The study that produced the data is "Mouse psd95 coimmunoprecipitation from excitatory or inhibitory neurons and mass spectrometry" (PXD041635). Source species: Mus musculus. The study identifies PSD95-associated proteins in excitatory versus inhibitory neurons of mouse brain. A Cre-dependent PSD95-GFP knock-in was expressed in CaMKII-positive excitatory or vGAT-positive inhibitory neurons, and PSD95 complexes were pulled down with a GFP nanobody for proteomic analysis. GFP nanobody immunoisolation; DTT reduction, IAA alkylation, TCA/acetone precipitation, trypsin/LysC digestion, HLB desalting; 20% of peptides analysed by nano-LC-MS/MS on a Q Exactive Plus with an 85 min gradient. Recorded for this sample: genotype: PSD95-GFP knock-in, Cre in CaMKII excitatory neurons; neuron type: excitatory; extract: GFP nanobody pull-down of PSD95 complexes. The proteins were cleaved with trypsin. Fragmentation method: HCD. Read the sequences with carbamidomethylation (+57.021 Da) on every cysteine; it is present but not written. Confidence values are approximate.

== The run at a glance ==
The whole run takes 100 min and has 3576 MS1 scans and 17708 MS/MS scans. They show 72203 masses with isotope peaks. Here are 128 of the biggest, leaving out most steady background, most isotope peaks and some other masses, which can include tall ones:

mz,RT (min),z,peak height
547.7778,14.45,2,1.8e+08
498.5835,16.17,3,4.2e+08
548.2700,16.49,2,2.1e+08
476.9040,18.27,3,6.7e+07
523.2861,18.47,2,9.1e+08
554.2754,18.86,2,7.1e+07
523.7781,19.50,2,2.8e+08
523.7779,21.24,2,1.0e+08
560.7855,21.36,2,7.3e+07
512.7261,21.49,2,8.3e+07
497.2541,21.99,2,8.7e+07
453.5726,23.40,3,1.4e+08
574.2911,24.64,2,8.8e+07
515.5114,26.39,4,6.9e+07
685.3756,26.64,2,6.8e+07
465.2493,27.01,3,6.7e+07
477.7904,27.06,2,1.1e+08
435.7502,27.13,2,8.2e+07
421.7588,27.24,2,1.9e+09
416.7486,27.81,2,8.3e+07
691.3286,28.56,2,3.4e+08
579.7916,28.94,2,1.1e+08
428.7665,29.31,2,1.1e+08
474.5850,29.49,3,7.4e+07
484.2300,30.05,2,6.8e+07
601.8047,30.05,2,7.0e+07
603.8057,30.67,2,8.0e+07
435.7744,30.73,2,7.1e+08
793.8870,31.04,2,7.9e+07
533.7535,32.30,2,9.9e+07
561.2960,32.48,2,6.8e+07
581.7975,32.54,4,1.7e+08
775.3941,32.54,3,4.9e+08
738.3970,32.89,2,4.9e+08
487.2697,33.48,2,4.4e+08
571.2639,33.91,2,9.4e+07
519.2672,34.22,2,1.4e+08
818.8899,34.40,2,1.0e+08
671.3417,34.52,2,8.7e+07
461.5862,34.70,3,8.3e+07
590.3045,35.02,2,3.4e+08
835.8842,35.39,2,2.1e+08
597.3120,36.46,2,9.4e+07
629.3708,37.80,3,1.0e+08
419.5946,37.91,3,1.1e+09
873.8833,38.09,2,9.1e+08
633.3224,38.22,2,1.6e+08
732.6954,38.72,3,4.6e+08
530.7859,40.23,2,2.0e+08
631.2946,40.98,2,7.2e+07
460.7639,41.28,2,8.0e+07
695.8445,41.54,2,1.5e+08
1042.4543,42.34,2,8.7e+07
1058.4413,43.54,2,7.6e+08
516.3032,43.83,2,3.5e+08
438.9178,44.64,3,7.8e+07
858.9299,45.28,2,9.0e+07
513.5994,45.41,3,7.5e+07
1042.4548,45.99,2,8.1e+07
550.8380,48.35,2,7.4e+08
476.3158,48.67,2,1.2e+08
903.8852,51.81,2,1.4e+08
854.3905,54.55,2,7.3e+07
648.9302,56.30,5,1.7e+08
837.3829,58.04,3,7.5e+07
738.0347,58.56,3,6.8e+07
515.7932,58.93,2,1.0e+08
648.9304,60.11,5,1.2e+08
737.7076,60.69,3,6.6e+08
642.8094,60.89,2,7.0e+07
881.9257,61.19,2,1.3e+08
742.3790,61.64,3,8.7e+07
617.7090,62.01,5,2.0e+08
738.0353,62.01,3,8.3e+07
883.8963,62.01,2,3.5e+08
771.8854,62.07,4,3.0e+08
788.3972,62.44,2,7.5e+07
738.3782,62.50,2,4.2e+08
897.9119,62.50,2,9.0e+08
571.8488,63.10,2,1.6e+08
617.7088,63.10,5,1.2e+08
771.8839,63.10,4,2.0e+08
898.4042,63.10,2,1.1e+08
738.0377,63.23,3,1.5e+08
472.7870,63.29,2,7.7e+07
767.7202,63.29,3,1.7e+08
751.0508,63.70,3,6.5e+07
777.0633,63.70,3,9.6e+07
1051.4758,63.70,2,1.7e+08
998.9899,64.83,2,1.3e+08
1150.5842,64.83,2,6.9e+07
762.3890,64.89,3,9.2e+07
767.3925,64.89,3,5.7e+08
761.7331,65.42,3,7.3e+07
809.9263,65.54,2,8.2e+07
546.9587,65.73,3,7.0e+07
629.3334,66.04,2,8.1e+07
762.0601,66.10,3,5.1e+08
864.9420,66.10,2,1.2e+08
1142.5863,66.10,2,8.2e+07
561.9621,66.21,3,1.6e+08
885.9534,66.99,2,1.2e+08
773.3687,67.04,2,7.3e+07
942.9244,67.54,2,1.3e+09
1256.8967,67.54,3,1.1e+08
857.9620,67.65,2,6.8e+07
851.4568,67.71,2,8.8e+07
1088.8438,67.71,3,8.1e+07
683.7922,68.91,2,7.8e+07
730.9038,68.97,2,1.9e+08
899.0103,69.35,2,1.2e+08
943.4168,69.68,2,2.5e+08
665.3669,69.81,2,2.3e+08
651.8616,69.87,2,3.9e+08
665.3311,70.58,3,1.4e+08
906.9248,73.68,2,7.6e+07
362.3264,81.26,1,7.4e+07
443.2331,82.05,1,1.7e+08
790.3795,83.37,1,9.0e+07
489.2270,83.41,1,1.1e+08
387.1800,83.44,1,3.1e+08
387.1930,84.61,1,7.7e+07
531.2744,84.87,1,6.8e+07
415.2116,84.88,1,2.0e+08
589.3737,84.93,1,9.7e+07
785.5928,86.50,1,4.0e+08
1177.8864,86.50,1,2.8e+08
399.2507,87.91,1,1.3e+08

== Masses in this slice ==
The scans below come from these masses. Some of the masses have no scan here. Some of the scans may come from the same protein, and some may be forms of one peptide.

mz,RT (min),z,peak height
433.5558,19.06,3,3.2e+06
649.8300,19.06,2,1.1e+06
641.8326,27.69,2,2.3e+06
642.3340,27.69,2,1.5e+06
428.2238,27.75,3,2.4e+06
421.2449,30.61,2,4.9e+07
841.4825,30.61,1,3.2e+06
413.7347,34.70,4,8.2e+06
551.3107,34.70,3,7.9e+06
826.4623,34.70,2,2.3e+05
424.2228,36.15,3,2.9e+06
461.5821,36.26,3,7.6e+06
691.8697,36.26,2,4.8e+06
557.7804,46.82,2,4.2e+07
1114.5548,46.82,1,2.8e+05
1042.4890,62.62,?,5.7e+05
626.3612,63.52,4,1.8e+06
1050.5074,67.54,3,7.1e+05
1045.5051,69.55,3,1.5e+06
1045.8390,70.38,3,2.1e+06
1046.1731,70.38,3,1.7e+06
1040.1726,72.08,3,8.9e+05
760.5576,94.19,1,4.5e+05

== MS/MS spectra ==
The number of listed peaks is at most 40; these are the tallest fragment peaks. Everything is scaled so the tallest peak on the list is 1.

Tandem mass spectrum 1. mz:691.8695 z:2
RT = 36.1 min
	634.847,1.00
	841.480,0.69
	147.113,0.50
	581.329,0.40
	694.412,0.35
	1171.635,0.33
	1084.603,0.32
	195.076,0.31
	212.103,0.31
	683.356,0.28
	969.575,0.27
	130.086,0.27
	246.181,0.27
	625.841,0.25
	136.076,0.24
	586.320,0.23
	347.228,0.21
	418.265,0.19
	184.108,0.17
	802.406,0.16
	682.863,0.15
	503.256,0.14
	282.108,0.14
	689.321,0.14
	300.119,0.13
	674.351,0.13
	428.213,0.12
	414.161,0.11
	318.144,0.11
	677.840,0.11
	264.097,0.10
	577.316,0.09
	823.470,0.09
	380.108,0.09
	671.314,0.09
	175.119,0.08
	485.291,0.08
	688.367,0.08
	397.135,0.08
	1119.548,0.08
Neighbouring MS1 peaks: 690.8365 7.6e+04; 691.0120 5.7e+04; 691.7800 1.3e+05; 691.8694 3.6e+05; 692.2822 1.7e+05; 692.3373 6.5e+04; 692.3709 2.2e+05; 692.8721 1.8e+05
Matched peaks:
- 147.113: y1 +K
- 246.181: y2 +V
- 347.228: y3 +T
- 418.265: y4 +A
- 581.329: y5 +Y
- 694.412: y6 +I
- 841.480: y7 +F
- 969.575: y8 +K
- 485.291: y8++
- 1084.603: y9 +D
- 1171.635: y10 +S
- 586.320: y10++
- 634.847: y11++ +P
- 212.103: b2 +NP
- 414.161: b4 +SD
- 689.321: b6 +KF
- 802.406: b7 +I
- 130.086: y1-NH3
- 823.470: y7-H2O
- 577.316: y10-H2O++
- 625.841: y11-H2O++
- 195.076: b2-NH3
- 282.108: b3-NH3
- 397.135: b4-NH3
- 671.314: b6-H2O
- 1119.548: b10-H2O
- 184.108: a2
- 682.863: parent-H2O++
- 683.356: parent-NH3++
- 300.119: internal PSD
- 428.213: internal PSDK
- 688.367: internal PSDKFI
- 136.076: imm(Y)
Interpretation: NPSDKFIYATVK
Confidence: almost certain

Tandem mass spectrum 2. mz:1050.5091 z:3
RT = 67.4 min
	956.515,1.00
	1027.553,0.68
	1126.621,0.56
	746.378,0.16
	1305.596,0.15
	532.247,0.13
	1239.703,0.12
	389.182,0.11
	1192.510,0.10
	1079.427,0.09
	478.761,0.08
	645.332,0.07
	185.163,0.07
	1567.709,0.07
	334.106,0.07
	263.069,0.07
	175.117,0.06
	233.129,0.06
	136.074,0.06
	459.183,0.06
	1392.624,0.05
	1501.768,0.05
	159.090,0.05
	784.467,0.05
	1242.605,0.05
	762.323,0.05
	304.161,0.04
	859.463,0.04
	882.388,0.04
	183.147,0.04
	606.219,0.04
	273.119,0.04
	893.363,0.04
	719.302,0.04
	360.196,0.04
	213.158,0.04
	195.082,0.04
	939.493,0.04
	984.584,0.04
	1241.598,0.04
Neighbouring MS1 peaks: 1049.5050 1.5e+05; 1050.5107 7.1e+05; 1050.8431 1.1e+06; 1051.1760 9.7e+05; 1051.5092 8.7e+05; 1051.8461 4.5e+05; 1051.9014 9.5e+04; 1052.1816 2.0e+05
Matched peaks:
- 175.117: y1 +R
- 304.161: y2 +E
- 532.247: y4 +NN
- 645.332: y5 +I
- 746.378: y6 +T
- 859.463: y7 +L
- 956.515: y8 +P
- 478.761: y8++
- 1027.553: y9 +A
- 1126.621: y10 +V
- 1239.703: y11 +I
- 1501.768: y13 +DM[Oxidation]
- 762.323: b6
- 893.363: b7 +M
- 1079.427: b9 +GE
- 1192.510: b10 +L
- 1305.596: b11 +L
- 1392.624: b12 +S
- 882.388: b16++
- 939.493: y8-NH3
- 1241.598: b11-CH4SO
- 185.163: internal IV-CO
- 213.158: internal IV
- 263.069: internal DM[Oxidation]
- 273.119: internal SGQ
- 334.106: internal ADM[Oxidation]
- 360.196: internal M[Oxidation]IV
- 159.090: imm(W)
- 1242.605: b11-CH4SO iso1
Interpretation: KEWNGM[Oxidation]MGELLSGQADM[Oxidation]IVAPLTINNER
Confidence: highly likely

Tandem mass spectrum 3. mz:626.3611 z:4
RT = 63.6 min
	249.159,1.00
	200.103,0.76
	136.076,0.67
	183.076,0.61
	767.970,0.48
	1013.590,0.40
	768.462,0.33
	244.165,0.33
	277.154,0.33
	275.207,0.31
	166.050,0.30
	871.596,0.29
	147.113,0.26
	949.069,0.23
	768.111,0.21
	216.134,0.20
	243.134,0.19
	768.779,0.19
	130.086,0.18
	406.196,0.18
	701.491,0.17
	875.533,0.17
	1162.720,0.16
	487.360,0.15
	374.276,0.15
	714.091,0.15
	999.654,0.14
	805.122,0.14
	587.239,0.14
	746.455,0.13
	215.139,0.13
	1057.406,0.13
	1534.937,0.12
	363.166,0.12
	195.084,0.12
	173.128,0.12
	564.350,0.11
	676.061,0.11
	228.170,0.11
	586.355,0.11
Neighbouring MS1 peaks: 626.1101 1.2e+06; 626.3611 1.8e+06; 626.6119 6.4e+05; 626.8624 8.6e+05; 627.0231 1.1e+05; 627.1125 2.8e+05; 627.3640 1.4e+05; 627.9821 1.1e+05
Matched peaks:
- 147.113: y1 +K
- 275.207: y2 +K
- 374.276: y3 +V
- 487.360: y4 +L
- 701.491: y6 +TI
- 871.596: y8 +GL
- 999.654: y9 +Q
- 1162.720: y10 +Y
- 1534.937: y13 +PFK
- 767.970: y13++
- 875.533: y15++ +SK
- 949.069: y16++ +F
- 1013.590: y17++ +E
- 676.061: y17+++
- 768.111: y19+++ +YI
- 200.103: b2 +AQ
- 363.166: b3 +Y
- 130.086: y1-NH3
- 183.076: b2-NH3
- 215.139: internal LT
- 216.134: internal SK
- 228.170: internal VK
- 243.134: internal IE
- 249.159: internal YI-CO
- 277.154: internal YI
- 406.196: internal YIE
- 136.076: imm(Y)
Interpretation: AQYIEFSKPFKYQGLTILVKK as its M+1 isotope
Confidence: almost certain

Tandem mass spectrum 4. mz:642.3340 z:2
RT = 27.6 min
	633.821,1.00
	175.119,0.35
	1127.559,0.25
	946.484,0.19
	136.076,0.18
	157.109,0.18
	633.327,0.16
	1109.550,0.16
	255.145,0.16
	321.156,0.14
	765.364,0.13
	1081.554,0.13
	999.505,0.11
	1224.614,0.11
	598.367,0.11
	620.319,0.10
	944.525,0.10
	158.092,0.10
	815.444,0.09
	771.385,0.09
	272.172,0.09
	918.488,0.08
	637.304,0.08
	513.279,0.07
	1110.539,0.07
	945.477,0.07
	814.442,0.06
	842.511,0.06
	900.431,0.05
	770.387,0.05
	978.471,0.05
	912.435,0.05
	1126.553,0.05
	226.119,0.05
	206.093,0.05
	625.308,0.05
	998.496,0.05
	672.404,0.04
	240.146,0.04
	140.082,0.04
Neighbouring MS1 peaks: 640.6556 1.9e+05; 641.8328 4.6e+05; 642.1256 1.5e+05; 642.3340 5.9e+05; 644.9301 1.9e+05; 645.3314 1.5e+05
Matched peaks:
- 175.119: y1 +R
- 770.387: y6
- 998.496: y8 +VE
- 1126.553: y9 +Q
- 513.279: b4
- 814.442: b7 +LST
- 945.477: b8 +M
- 157.109: y1-H2O
- 158.092: y1-NH3
- 321.156: y2-NH3
- 136.076: imm(Y)
- 771.385: y6 iso1
- 815.444: b7 iso1
- 946.484: b8 iso1
- 999.505: y8 iso1
- 1127.559: y9 iso1
Interpretation: RQVELSTMYR as its M+1 isotope
Confidence: almost certain

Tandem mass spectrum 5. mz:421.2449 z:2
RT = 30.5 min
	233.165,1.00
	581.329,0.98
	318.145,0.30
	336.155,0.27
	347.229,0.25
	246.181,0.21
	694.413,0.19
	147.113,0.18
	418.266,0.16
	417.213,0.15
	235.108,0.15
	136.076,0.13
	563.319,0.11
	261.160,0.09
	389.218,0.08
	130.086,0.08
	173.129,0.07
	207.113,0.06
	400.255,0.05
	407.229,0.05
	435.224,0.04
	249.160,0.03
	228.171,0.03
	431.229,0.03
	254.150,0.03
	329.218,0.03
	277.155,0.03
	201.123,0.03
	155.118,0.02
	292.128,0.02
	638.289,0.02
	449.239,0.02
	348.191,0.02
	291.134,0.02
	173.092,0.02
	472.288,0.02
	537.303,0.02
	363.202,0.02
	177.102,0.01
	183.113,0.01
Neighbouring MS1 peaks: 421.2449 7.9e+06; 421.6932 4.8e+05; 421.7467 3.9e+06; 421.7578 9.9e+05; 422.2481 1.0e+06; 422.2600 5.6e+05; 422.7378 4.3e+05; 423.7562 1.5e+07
Compared with scan 1, the neutral mass is about 541.25 Da lighter. Shared peaks include that scan's y1, y2, y3, y4, y5 and y6. Shifted by that mass: that scan's b7 to 261.160 (b2 here).
Matched peaks:
- 147.113: y1 +K
- 246.181: y2 +V
- 347.229: y3 +T
- 418.266: y4 +A
- 581.329: y5 +Y
- 694.413: y6 +I
- 261.160: b2 +FI
- 130.086: y1-NH3
- 228.171: y2-H2O
- 329.218: y3-H2O
- 400.255: y4-H2O
- 201.123: y4-NH3++
- 563.319: y5-H2O
- 233.165: a2
- 173.092: internal AT
- 207.113: internal YA-CO
- 235.108: internal YA
- 249.160: internal IY-CO
- 277.155: internal IY
- 318.145: internal YAT-H2O
- 336.155: internal YAT
- 348.191: internal IYA
- 435.224: internal YATV
- 449.239: internal IYAT
- 136.076: imm(Y)
Interpretation: FIYATVK
Confidence: almost certain

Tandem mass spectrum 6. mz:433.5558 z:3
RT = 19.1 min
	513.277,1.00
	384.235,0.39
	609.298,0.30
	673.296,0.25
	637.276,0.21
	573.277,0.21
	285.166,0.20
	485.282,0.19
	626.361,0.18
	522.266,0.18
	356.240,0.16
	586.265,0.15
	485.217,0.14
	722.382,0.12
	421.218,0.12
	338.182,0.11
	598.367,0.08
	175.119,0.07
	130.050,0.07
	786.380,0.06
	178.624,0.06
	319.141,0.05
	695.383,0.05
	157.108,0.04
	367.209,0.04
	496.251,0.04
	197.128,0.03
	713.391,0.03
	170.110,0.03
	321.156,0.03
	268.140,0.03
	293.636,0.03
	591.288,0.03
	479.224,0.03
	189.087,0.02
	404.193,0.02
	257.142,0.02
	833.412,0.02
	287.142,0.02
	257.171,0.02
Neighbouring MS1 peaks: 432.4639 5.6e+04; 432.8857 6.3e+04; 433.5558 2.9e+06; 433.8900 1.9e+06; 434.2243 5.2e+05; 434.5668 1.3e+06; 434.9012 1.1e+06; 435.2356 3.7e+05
Matched peaks:
- 175.119: y1 +R
- 338.182: y2 +Y
- 485.217: y3 +M[Oxidation]
- 586.265: y4 +T
- 293.636: y4++
- 673.296: y5 +S
- 786.380: y6 +L
- 285.166: b2 +RQ
- 384.235: b3 +V
- 513.277: b4 +E
- 257.142: b4++
- 626.361: b5 +L
- 713.391: b6 +S
- 157.108: y1-H2O
- 321.156: y2-NH3
- 421.218: y3-CH4SO
- 522.266: y4-CH4SO
- 609.298: y5-CH4SO
- 722.382: y6-CH4SO
- 268.140: b2-NH3
- 367.209: b3-NH3
- 496.251: b4-NH3
- 695.383: b6-H2O
- 257.171: a2
- 356.240: a3
- 485.282: a4
- 598.367: a5
- 189.087: internal ST
Interpretation: RQVELSTM[Oxidation]YR
Confidence: almost certain

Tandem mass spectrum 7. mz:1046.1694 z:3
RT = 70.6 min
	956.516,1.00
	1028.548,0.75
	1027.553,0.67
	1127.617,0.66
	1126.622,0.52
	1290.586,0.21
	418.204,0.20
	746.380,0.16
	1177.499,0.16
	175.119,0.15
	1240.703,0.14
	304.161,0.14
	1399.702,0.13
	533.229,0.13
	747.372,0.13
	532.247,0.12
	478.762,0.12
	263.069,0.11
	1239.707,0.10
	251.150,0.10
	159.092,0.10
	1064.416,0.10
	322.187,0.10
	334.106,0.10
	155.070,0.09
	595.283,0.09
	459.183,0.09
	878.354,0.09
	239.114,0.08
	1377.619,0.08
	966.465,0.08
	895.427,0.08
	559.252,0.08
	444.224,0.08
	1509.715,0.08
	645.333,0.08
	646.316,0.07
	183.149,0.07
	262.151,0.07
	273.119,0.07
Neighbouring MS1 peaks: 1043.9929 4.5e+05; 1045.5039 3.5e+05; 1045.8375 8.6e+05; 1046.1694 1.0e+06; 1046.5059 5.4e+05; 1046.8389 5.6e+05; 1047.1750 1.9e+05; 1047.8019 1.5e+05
Matched peaks:
- 175.119: y1 +R
- 304.161: y2 +E
- 418.204: y3 +N
- 532.247: y4 +N
- 645.333: y5 +I
- 746.380: y6 +T
- 956.516: y8 +PL
- 478.762: y8++
- 1027.553: y9 +A
- 1126.622: y10 +V
- 1239.707: y11 +I
- 444.224: b3 +KEW
- 559.252: b4 +N[Deamidated]
- 878.354: b7 +GMM
- 1064.416: b9 +GE
- 1177.499: b10 +L
- 1290.586: b11 +L
- 1377.619: b12 +S
- 459.183: b8-H2O++
- 263.069: internal DM[Oxidation]
- 273.119: internal SGQ
- 334.106: internal ADM[Oxidation]
- 159.092: imm(W)
- 1028.548: y9 iso1
- 1127.617: y10 iso1
- 1240.703: y11 iso1
Interpretation: KEWN[Deamidated]GMMGELLSGQADM[Oxidation]IVAPLTINNER as its M+2 isotope
Confidence: highly likely

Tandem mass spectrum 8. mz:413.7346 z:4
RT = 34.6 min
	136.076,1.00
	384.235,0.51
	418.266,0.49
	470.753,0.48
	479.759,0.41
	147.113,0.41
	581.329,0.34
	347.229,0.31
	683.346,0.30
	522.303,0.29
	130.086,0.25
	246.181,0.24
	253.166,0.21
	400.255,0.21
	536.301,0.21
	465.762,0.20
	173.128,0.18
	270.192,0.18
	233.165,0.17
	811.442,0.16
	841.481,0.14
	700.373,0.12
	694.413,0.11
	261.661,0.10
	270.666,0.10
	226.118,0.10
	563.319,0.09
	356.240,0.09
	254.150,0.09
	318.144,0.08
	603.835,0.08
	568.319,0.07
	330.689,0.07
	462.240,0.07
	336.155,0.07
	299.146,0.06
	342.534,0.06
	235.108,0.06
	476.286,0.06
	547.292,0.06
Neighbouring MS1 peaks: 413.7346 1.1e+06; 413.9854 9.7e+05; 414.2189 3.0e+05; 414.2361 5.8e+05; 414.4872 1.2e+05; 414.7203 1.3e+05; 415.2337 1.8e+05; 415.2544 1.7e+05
Compared with scan 1, the neutral mass is about 269.18 Da heavier. Recurring here: that scan's y1, y2, y3, y4, y5, y6 and y7. Shifted by that mass: that scan's b4 to 683.346 (b6 here).
Matched peaks:
- 147.113: y1 +K
- 246.181: y2 +V
- 347.229: y3 +T
- 418.266: y4 +A
- 581.329: y5 +Y
- 694.413: y6 +I
- 841.481: y7 +F
- 270.192: b2 +LR
- 384.235: b3 +N
- 568.319: b5 +PS
- 683.346: b6 +D
- 811.442: b7 +K
- 479.759: b8++ +F
- 536.301: b9++ +I
- 130.086: y1-NH3
- 400.255: y4-H2O
- 563.319: y5-H2O
- 476.286: y8-H2O++
- 253.166: b2-NH3
- 470.753: b8-H2O++
- 356.240: a3
- 235.108: internal YA
- 318.144: internal YAT-H2O
- 336.155: internal YAT
- 136.076: imm(Y)
Interpretation: LRNPSDKFIYATVK
Confidence: almost certain

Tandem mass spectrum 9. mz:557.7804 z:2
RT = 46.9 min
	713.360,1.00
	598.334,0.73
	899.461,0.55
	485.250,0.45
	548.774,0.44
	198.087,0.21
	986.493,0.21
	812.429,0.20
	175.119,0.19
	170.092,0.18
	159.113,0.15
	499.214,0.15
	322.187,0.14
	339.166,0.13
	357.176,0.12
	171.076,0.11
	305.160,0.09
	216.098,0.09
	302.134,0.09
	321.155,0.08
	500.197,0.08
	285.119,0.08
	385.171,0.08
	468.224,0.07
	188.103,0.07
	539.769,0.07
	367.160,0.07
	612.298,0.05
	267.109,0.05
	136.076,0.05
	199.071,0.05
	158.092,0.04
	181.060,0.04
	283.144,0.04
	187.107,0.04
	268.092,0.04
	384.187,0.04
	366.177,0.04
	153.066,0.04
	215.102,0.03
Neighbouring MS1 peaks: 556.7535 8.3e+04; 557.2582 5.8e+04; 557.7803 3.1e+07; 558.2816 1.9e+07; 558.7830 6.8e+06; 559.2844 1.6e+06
Matched peaks:
- 175.119: y1 +R
- 322.187: y2 +F
- 485.250: y3 +Y
- 598.334: y4 +I
- 713.360: y5 +D
- 812.429: y6 +V
- 899.461: y7 +S
- 986.493: y8 +S
- 216.098: b2 +QS
- 158.092: y1-NH3
- 305.160: y2-NH3
- 468.224: y3-NH3
- 198.087: b2-H2O
- 199.071: b2-NH3
- 285.119: b3-H2O
- 384.187: b4-H2O
- 385.171: b4-NH3
- 499.214: b5-H2O
- 500.197: b5-NH3
- 612.298: b6-H2O
- 188.103: a2
- 548.774: parent-H2O++
- 159.113: internal SV-CO
- 187.107: internal SV
- 215.102: internal VD
- 302.134: internal SVD
- 136.076: imm(Y)
Interpretation: QSSVDIYFR
Confidence: almost certain

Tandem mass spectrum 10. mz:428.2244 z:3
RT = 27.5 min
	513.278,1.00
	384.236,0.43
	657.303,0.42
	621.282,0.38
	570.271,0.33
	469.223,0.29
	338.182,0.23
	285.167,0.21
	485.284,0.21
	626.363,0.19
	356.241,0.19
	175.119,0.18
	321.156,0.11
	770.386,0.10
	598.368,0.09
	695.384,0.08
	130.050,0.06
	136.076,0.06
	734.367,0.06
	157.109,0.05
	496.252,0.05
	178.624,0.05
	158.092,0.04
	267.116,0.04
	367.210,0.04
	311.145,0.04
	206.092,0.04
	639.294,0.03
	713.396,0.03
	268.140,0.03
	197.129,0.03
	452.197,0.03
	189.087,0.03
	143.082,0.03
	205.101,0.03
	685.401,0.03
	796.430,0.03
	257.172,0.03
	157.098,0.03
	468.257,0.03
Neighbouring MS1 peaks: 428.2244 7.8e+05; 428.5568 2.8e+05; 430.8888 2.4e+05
Relative to scan 6, this peptide measures about 15.99 Da lighter. Recurring here: scan 6's b2, b3, b4, b5, b6, y1 and y2. Shifted by that mass: that scan's y3 to 469.223, y4 to 570.271, y5 to 657.303, y6 to 770.386.
Matched peaks:
- 175.119: y1 +R
- 338.182: y2 +Y
- 469.223: y3 +M
- 570.271: y4 +T
- 657.303: y5 +S
- 770.386: y6 +L
- 285.167: b2 +RQ
- 384.236: b3 +V
- 513.278: b4 +E
- 626.363: b5 +L
- 713.396: b6 +S
- 157.109: y1-H2O
- 158.092: y1-NH3
- 321.156: y2-NH3
- 452.197: y3-NH3
- 639.294: y5-H2O
- 268.140: b2-NH3
- 367.210: b3-NH3
- 496.252: b4-NH3
- 695.384: b6-H2O
- 796.430: b7-H2O
- 257.172: a2
- 356.241: a3
- 485.284: a4
- 598.368: a5
- 685.401: a6
- 189.087: internal ST
- 136.076: imm(Y)
Interpretation: RQVELSTMYR
Confidence: almost certain

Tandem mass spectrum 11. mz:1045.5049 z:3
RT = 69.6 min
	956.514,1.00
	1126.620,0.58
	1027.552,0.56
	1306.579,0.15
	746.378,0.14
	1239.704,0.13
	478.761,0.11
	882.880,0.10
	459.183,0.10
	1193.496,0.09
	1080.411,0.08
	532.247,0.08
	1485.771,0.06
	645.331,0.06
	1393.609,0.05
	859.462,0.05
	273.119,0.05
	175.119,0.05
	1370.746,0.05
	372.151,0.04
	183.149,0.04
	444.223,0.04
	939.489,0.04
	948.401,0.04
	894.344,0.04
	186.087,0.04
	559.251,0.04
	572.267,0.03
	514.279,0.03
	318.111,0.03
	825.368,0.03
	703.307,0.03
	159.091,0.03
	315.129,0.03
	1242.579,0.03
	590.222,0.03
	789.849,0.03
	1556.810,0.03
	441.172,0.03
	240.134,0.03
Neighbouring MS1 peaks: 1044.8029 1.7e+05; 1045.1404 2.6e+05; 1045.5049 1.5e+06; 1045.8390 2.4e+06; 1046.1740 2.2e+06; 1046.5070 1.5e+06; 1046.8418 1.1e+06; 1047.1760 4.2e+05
Against scan 2, this peptide measures about 15.01 Da lighter. The peaks in common include that scan's y5, y6, y7, y8, y8++, y9, y10 and y11.
Matched peaks:
- 175.119: y1 +R
- 532.247: y4 +NNE
- 645.331: y5 +I
- 746.378: y6 +T
- 859.462: y7 +L
- 956.514: y8 +P
- 478.761: y8++
- 1027.552: y9 +A
- 514.279: y9++
- 1126.620: y10 +V
- 1239.704: y11 +I
- 1370.746: y12 +M
- 1485.771: y13 +D
- 1556.810: y14 +A
- 444.223: b3 +KEW
- 559.251: b4 +N[Deamidated]
- 894.344: b7 +GM[Oxidation]M
- 1080.411: b9 +GE
- 1193.496: b10 +L
- 1306.579: b11 +L
- 1393.609: b12 +S
- 789.849: b14++ +GQ
- 825.368: b15++ +A
- 882.880: b16++ +D
- 948.401: b17++ +M
- 939.489: y8-NH3
- 240.134: b2-H2O
- 1242.579: b11-CH4SO
- 186.087: internal GQ
- 273.119: internal SGQ
- 315.129: internal QAD
- 318.111: internal MGE
- 372.151: internal GQAD
- 159.091: imm(W)
Interpretation: KEWN[Deamidated]GM[Oxidation]MGELLSGQADMIVAPLTINNER
Confidence: about even
Also possible: KEWN[Deamidated]GMM[Oxidation]GELLSGQADMIVAPLTINNER [about even]

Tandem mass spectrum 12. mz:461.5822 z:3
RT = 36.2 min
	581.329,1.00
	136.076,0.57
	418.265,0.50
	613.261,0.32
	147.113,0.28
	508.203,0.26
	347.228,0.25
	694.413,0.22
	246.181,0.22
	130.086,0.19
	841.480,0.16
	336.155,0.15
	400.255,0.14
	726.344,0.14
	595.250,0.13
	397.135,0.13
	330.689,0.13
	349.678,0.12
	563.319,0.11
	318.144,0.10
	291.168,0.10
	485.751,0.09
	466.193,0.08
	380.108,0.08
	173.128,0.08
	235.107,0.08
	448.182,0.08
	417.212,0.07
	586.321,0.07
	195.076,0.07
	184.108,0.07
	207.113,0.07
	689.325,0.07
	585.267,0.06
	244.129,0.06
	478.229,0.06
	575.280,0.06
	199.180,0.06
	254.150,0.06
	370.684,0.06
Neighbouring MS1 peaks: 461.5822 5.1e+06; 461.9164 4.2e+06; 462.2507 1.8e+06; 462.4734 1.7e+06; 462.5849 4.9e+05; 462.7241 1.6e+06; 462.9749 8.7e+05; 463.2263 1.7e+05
Same neutral mass as scan 1, in a different charge state and at about the same time. Shared peaks include that scan's y1, y2, y3, y4, y5, y6, y7 and y10++.
Matched peaks:
- 147.113: y1 +K
- 246.181: y2 +V
- 347.228: y3 +T
- 418.265: y4 +A
- 581.329: y5 +Y
- 291.168: y5++
- 694.413: y6 +I
- 841.480: y7 +F
- 586.321: y10++ +SDK
- 689.325: b6
- 130.086: y1-NH3
- 400.255: y4-H2O
- 563.319: y5-H2O
- 195.076: b2-NH3
- 397.135: b4-NH3
- 184.108: a2
- 207.113: internal YA-CO
- 235.107: internal YA
- 244.129: internal DK
- 318.144: internal YAT-H2O
- 336.155: internal YAT
- 478.229: internal SDKF
- 575.280: internal PSDKF
- 136.076: imm(Y)
Interpretation: NPSDKFIYATVK
Confidence: almost certain

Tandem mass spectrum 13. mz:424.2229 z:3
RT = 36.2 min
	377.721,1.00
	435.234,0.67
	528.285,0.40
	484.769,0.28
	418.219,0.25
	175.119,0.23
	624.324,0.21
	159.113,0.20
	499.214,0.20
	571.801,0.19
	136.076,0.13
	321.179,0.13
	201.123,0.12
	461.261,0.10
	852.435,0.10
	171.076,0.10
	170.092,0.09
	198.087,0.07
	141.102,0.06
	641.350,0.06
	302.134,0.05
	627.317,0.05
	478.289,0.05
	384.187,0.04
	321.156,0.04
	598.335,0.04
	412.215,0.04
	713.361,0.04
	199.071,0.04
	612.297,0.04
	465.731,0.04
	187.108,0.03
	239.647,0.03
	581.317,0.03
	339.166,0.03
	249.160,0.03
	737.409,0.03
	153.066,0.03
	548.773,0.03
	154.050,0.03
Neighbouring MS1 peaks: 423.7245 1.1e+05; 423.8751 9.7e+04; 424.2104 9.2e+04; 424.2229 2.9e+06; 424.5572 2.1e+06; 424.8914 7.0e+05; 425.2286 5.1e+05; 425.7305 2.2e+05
Compared with scan 9, this peptide measures about 156.10 Da heavier. Recurring here: scan 9's y1. Moved by the same mass: scan 9's y2 to 478.289 (y3 here), y3 to 641.350 (y4 here).
Matched peaks:
- 175.119: y1 +R
- 478.289: y3 +FR
- 239.647: y3++
- 641.350: y4 +Y
- 321.179: y4++
- 377.721: y5++ +I
- 435.234: y6++ +D
- 484.769: y7++ +V
- 528.285: y8++ +S
- 571.801: y9++ +S
- 548.773: b9++
- 461.261: y3-NH3
- 624.324: y4-NH3
- 737.409: y5-NH3
- 852.435: y6-NH3
- 198.087: b2-H2O
- 199.071: b2-NH3
- 384.187: b4-H2O
- 499.214: b5-H2O
- 612.297: b6-H2O
- 418.219: parent-H2O+++
- 159.113: internal SV-CO
- 187.108: internal SV
- 302.134: internal SVD
- 136.076: imm(Y)
Interpretation: QSSVDIYFRR
Confidence: almost certain

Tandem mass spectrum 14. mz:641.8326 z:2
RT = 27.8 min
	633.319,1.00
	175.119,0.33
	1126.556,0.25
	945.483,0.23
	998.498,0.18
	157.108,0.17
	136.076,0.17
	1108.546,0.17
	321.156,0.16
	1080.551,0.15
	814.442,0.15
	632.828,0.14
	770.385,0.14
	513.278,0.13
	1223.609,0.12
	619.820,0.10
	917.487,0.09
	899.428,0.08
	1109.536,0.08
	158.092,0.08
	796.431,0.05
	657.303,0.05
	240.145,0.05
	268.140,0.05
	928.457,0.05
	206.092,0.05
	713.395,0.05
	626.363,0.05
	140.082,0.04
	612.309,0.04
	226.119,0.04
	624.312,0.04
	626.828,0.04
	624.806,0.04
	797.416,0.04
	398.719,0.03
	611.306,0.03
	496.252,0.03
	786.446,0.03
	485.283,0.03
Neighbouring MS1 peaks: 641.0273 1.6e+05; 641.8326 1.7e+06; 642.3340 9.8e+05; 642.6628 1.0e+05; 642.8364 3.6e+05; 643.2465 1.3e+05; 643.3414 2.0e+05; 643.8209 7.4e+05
The same neutral mass as scan 10, at another charge and at about the same time. The peaks in common include scan 10's b4, b5, b6, y1, y5 and y6.
Matched peaks:
- 175.119: y1 +R
- 657.303: y5
- 770.385: y6 +L
- 899.428: y7 +E
- 998.498: y8 +V
- 1126.556: y9 +Q
- 513.278: b4
- 626.363: b5 +L
- 713.395: b6 +S
- 814.442: b7 +T
- 945.483: b8 +M
- 1108.546: b9 +Y
- 157.108: y1-H2O
- 158.092: y1-NH3
- 321.156: y2-NH3
- 1109.536: y9-NH3
- 268.140: b2-NH3
- 496.252: b4-NH3
- 796.431: b7-H2O
- 797.416: b7-NH3
- 398.719: b7-H2O++
- 928.457: b8-NH3
- 485.283: a4
- 786.446: a7
- 917.487: a8
- 1080.551: a9
- 632.828: parent-H2O++
- 633.319: parent-NH3++
- 136.076: imm(Y)
Interpretation: RQVELSTMYR
Confidence: almost certain

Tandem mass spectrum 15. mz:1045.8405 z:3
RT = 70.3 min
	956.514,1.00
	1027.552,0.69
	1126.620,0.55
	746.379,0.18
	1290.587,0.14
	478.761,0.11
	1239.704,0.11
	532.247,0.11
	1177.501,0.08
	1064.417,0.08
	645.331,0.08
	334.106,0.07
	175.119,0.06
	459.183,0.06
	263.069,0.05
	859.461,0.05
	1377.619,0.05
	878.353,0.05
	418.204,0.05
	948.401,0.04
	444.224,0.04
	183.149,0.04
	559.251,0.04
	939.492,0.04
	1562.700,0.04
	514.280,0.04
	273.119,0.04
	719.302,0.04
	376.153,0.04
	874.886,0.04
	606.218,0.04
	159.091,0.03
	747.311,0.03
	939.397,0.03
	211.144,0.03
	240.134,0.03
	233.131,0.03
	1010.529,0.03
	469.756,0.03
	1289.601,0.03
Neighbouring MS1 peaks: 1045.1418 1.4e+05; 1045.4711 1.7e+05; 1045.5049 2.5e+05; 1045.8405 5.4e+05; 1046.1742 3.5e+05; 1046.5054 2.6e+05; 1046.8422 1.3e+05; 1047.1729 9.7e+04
Matched peaks:
- 175.119: y1 +R
- 418.204: y3 +NE
- 532.247: y4 +N
- 645.331: y5 +I
- 746.379: y6 +T
- 859.461: y7 +L
- 956.514: y8 +P
- 478.761: y8++
- 1027.552: y9 +A
- 514.280: y9++
- 1126.620: y10 +V
- 1239.704: y11 +I
- 444.224: b3 +KEW
- 559.251: b4 +N[Deamidated]
- 747.311: b6 +GM
- 878.353: b7 +M
- 1064.417: b9 +GE
- 1177.501: b10 +L
- 1290.587: b11 +L
- 1377.619: b12 +S
- 1562.700: b14 +GQ
- 874.886: b16++ +AD
- 948.401: b17++ +M[Oxidation]
- 939.492: y8-NH3
- 469.756: y8-H2O++
- 1010.529: y9-NH3
- 240.134: b2-H2O
- 459.183: b8-H2O++
- 939.397: b17-H2O++
- 183.149: internal PL-CO
- 211.144: internal PL
- 263.069: internal DM[Oxidation]
- 273.119: internal SGQ
- 334.106: internal ADM[Oxidation]
- 376.153: internal DM[Oxidation]I
- 159.091: imm(W)
Interpretation: KEWN[Deamidated]GMMGELLSGQADM[Oxidation]IVAPLTINNER as its M+1 isotope
Confidence: highly likely

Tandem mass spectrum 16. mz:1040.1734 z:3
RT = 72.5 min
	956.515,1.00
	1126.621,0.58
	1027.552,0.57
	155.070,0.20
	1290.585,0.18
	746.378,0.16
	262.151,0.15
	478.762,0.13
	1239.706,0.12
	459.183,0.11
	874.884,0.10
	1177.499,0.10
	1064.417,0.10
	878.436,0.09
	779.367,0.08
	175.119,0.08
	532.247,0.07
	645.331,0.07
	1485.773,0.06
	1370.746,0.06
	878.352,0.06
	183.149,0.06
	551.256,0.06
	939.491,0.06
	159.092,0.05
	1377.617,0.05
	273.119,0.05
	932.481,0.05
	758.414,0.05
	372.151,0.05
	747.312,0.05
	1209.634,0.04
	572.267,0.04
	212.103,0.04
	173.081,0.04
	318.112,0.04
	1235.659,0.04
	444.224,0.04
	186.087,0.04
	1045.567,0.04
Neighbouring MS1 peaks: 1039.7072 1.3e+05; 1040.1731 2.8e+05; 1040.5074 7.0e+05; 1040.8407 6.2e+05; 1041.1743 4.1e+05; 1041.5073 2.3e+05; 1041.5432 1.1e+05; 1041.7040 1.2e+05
Relative to scan 2, the neutral mass is about 31.01 Da lighter. Shared peaks include scan 2's y4, y5, y6, y8, y8++, y9, y10 and y11.
Matched peaks:
- 175.119: y1 +R
- 532.247: y4 +NNE
- 645.331: y5 +I
- 746.378: y6 +T
- 956.515: y8 +PL
- 478.762: y8++
- 1027.552: y9 +A
- 1126.621: y10 +V
- 1239.706: y11 +I
- 1370.746: y12 +M
- 1485.773: y13 +D
- 444.224: b3 +KEW
- 747.312: b6 +N[Deamidated]GM
- 878.352: b7 +M
- 1064.417: b9 +GE
- 1177.499: b10 +L
- 1290.585: b11 +L
- 1377.617: b12 +S
- 874.884: b16++
- 939.491: y8-NH3
- 459.183: b8-H2O++
- 186.087: internal GQ
- 273.119: internal SGQ
- 318.112: internal MGE
- 372.151: internal GQAD
- 159.092: imm(W)
Interpretation: KEWN[Deamidated]GMMGELLSGQADMIVAPLTINNER
Confidence: highly likely

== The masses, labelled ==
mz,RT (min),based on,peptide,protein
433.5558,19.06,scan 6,RQVELSTM[Oxidation]YR,Grin1
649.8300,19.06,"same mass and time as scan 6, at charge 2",RQVELSTM[Oxidation]YR,Grin1
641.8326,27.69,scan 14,RQVELSTMYR,Grin1
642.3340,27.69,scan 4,RQVELSTMYR as its M+1 isotope,Grin1
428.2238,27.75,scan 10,RQVELSTMYR,Grin1
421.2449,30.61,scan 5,FIYATVK,Grin1
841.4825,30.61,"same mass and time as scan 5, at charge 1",FIYATVK,Grin1
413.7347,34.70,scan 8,LRNPSDKFIYATVK,Grin1
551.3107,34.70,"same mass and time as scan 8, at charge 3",LRNPSDKFIYATVK,Grin1
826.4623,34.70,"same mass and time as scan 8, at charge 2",LRNPSDKFIYATVK,Grin1
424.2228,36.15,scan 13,QSSVDIYFRR,Grin1
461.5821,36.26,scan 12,NPSDKFIYATVK,Grin1
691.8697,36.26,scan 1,NPSDKFIYATVK,Grin1
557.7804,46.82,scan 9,QSSVDIYFR,Grin1
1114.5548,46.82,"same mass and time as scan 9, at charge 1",QSSVDIYFR,Grin1
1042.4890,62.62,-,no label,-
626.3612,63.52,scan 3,AQYIEFSKPFKYQGLTILVKK as its M+1 isotope,Grin1
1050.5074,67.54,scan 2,KEWNGM[Oxidation]MGELLSGQADM[Oxidation]IVAPLTINNER,Grin1
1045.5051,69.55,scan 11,KEWN[Deamidated]GM[Oxidation]MGELLSGQADMIVAPLTINNER (site uncertain),Grin1
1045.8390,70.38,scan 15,KEWN[Deamidated]GMMGELLSGQADM[Oxidation]IVAPLTINNER as its M+1 isotope,Grin1
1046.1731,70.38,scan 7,KEWN[Deamidated]GMMGELLSGQADM[Oxidation]IVAPLTINNER as its M+2 isotope,Grin1
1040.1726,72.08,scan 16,KEWN[Deamidated]GMMGELLSGQADMIVAPLTINNER,Grin1
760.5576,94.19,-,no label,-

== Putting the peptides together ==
- Scans 1, 2, 3, 4, 5, 6, 7, 8, 9, 10, 11, 12, 13, 14, 15 and 16: 8 peptides of Glutamate receptor ionotropic, NMDA 1 (Grin1, P35438). These scans cover residues 496-544 and 672-704 of its 938 residues.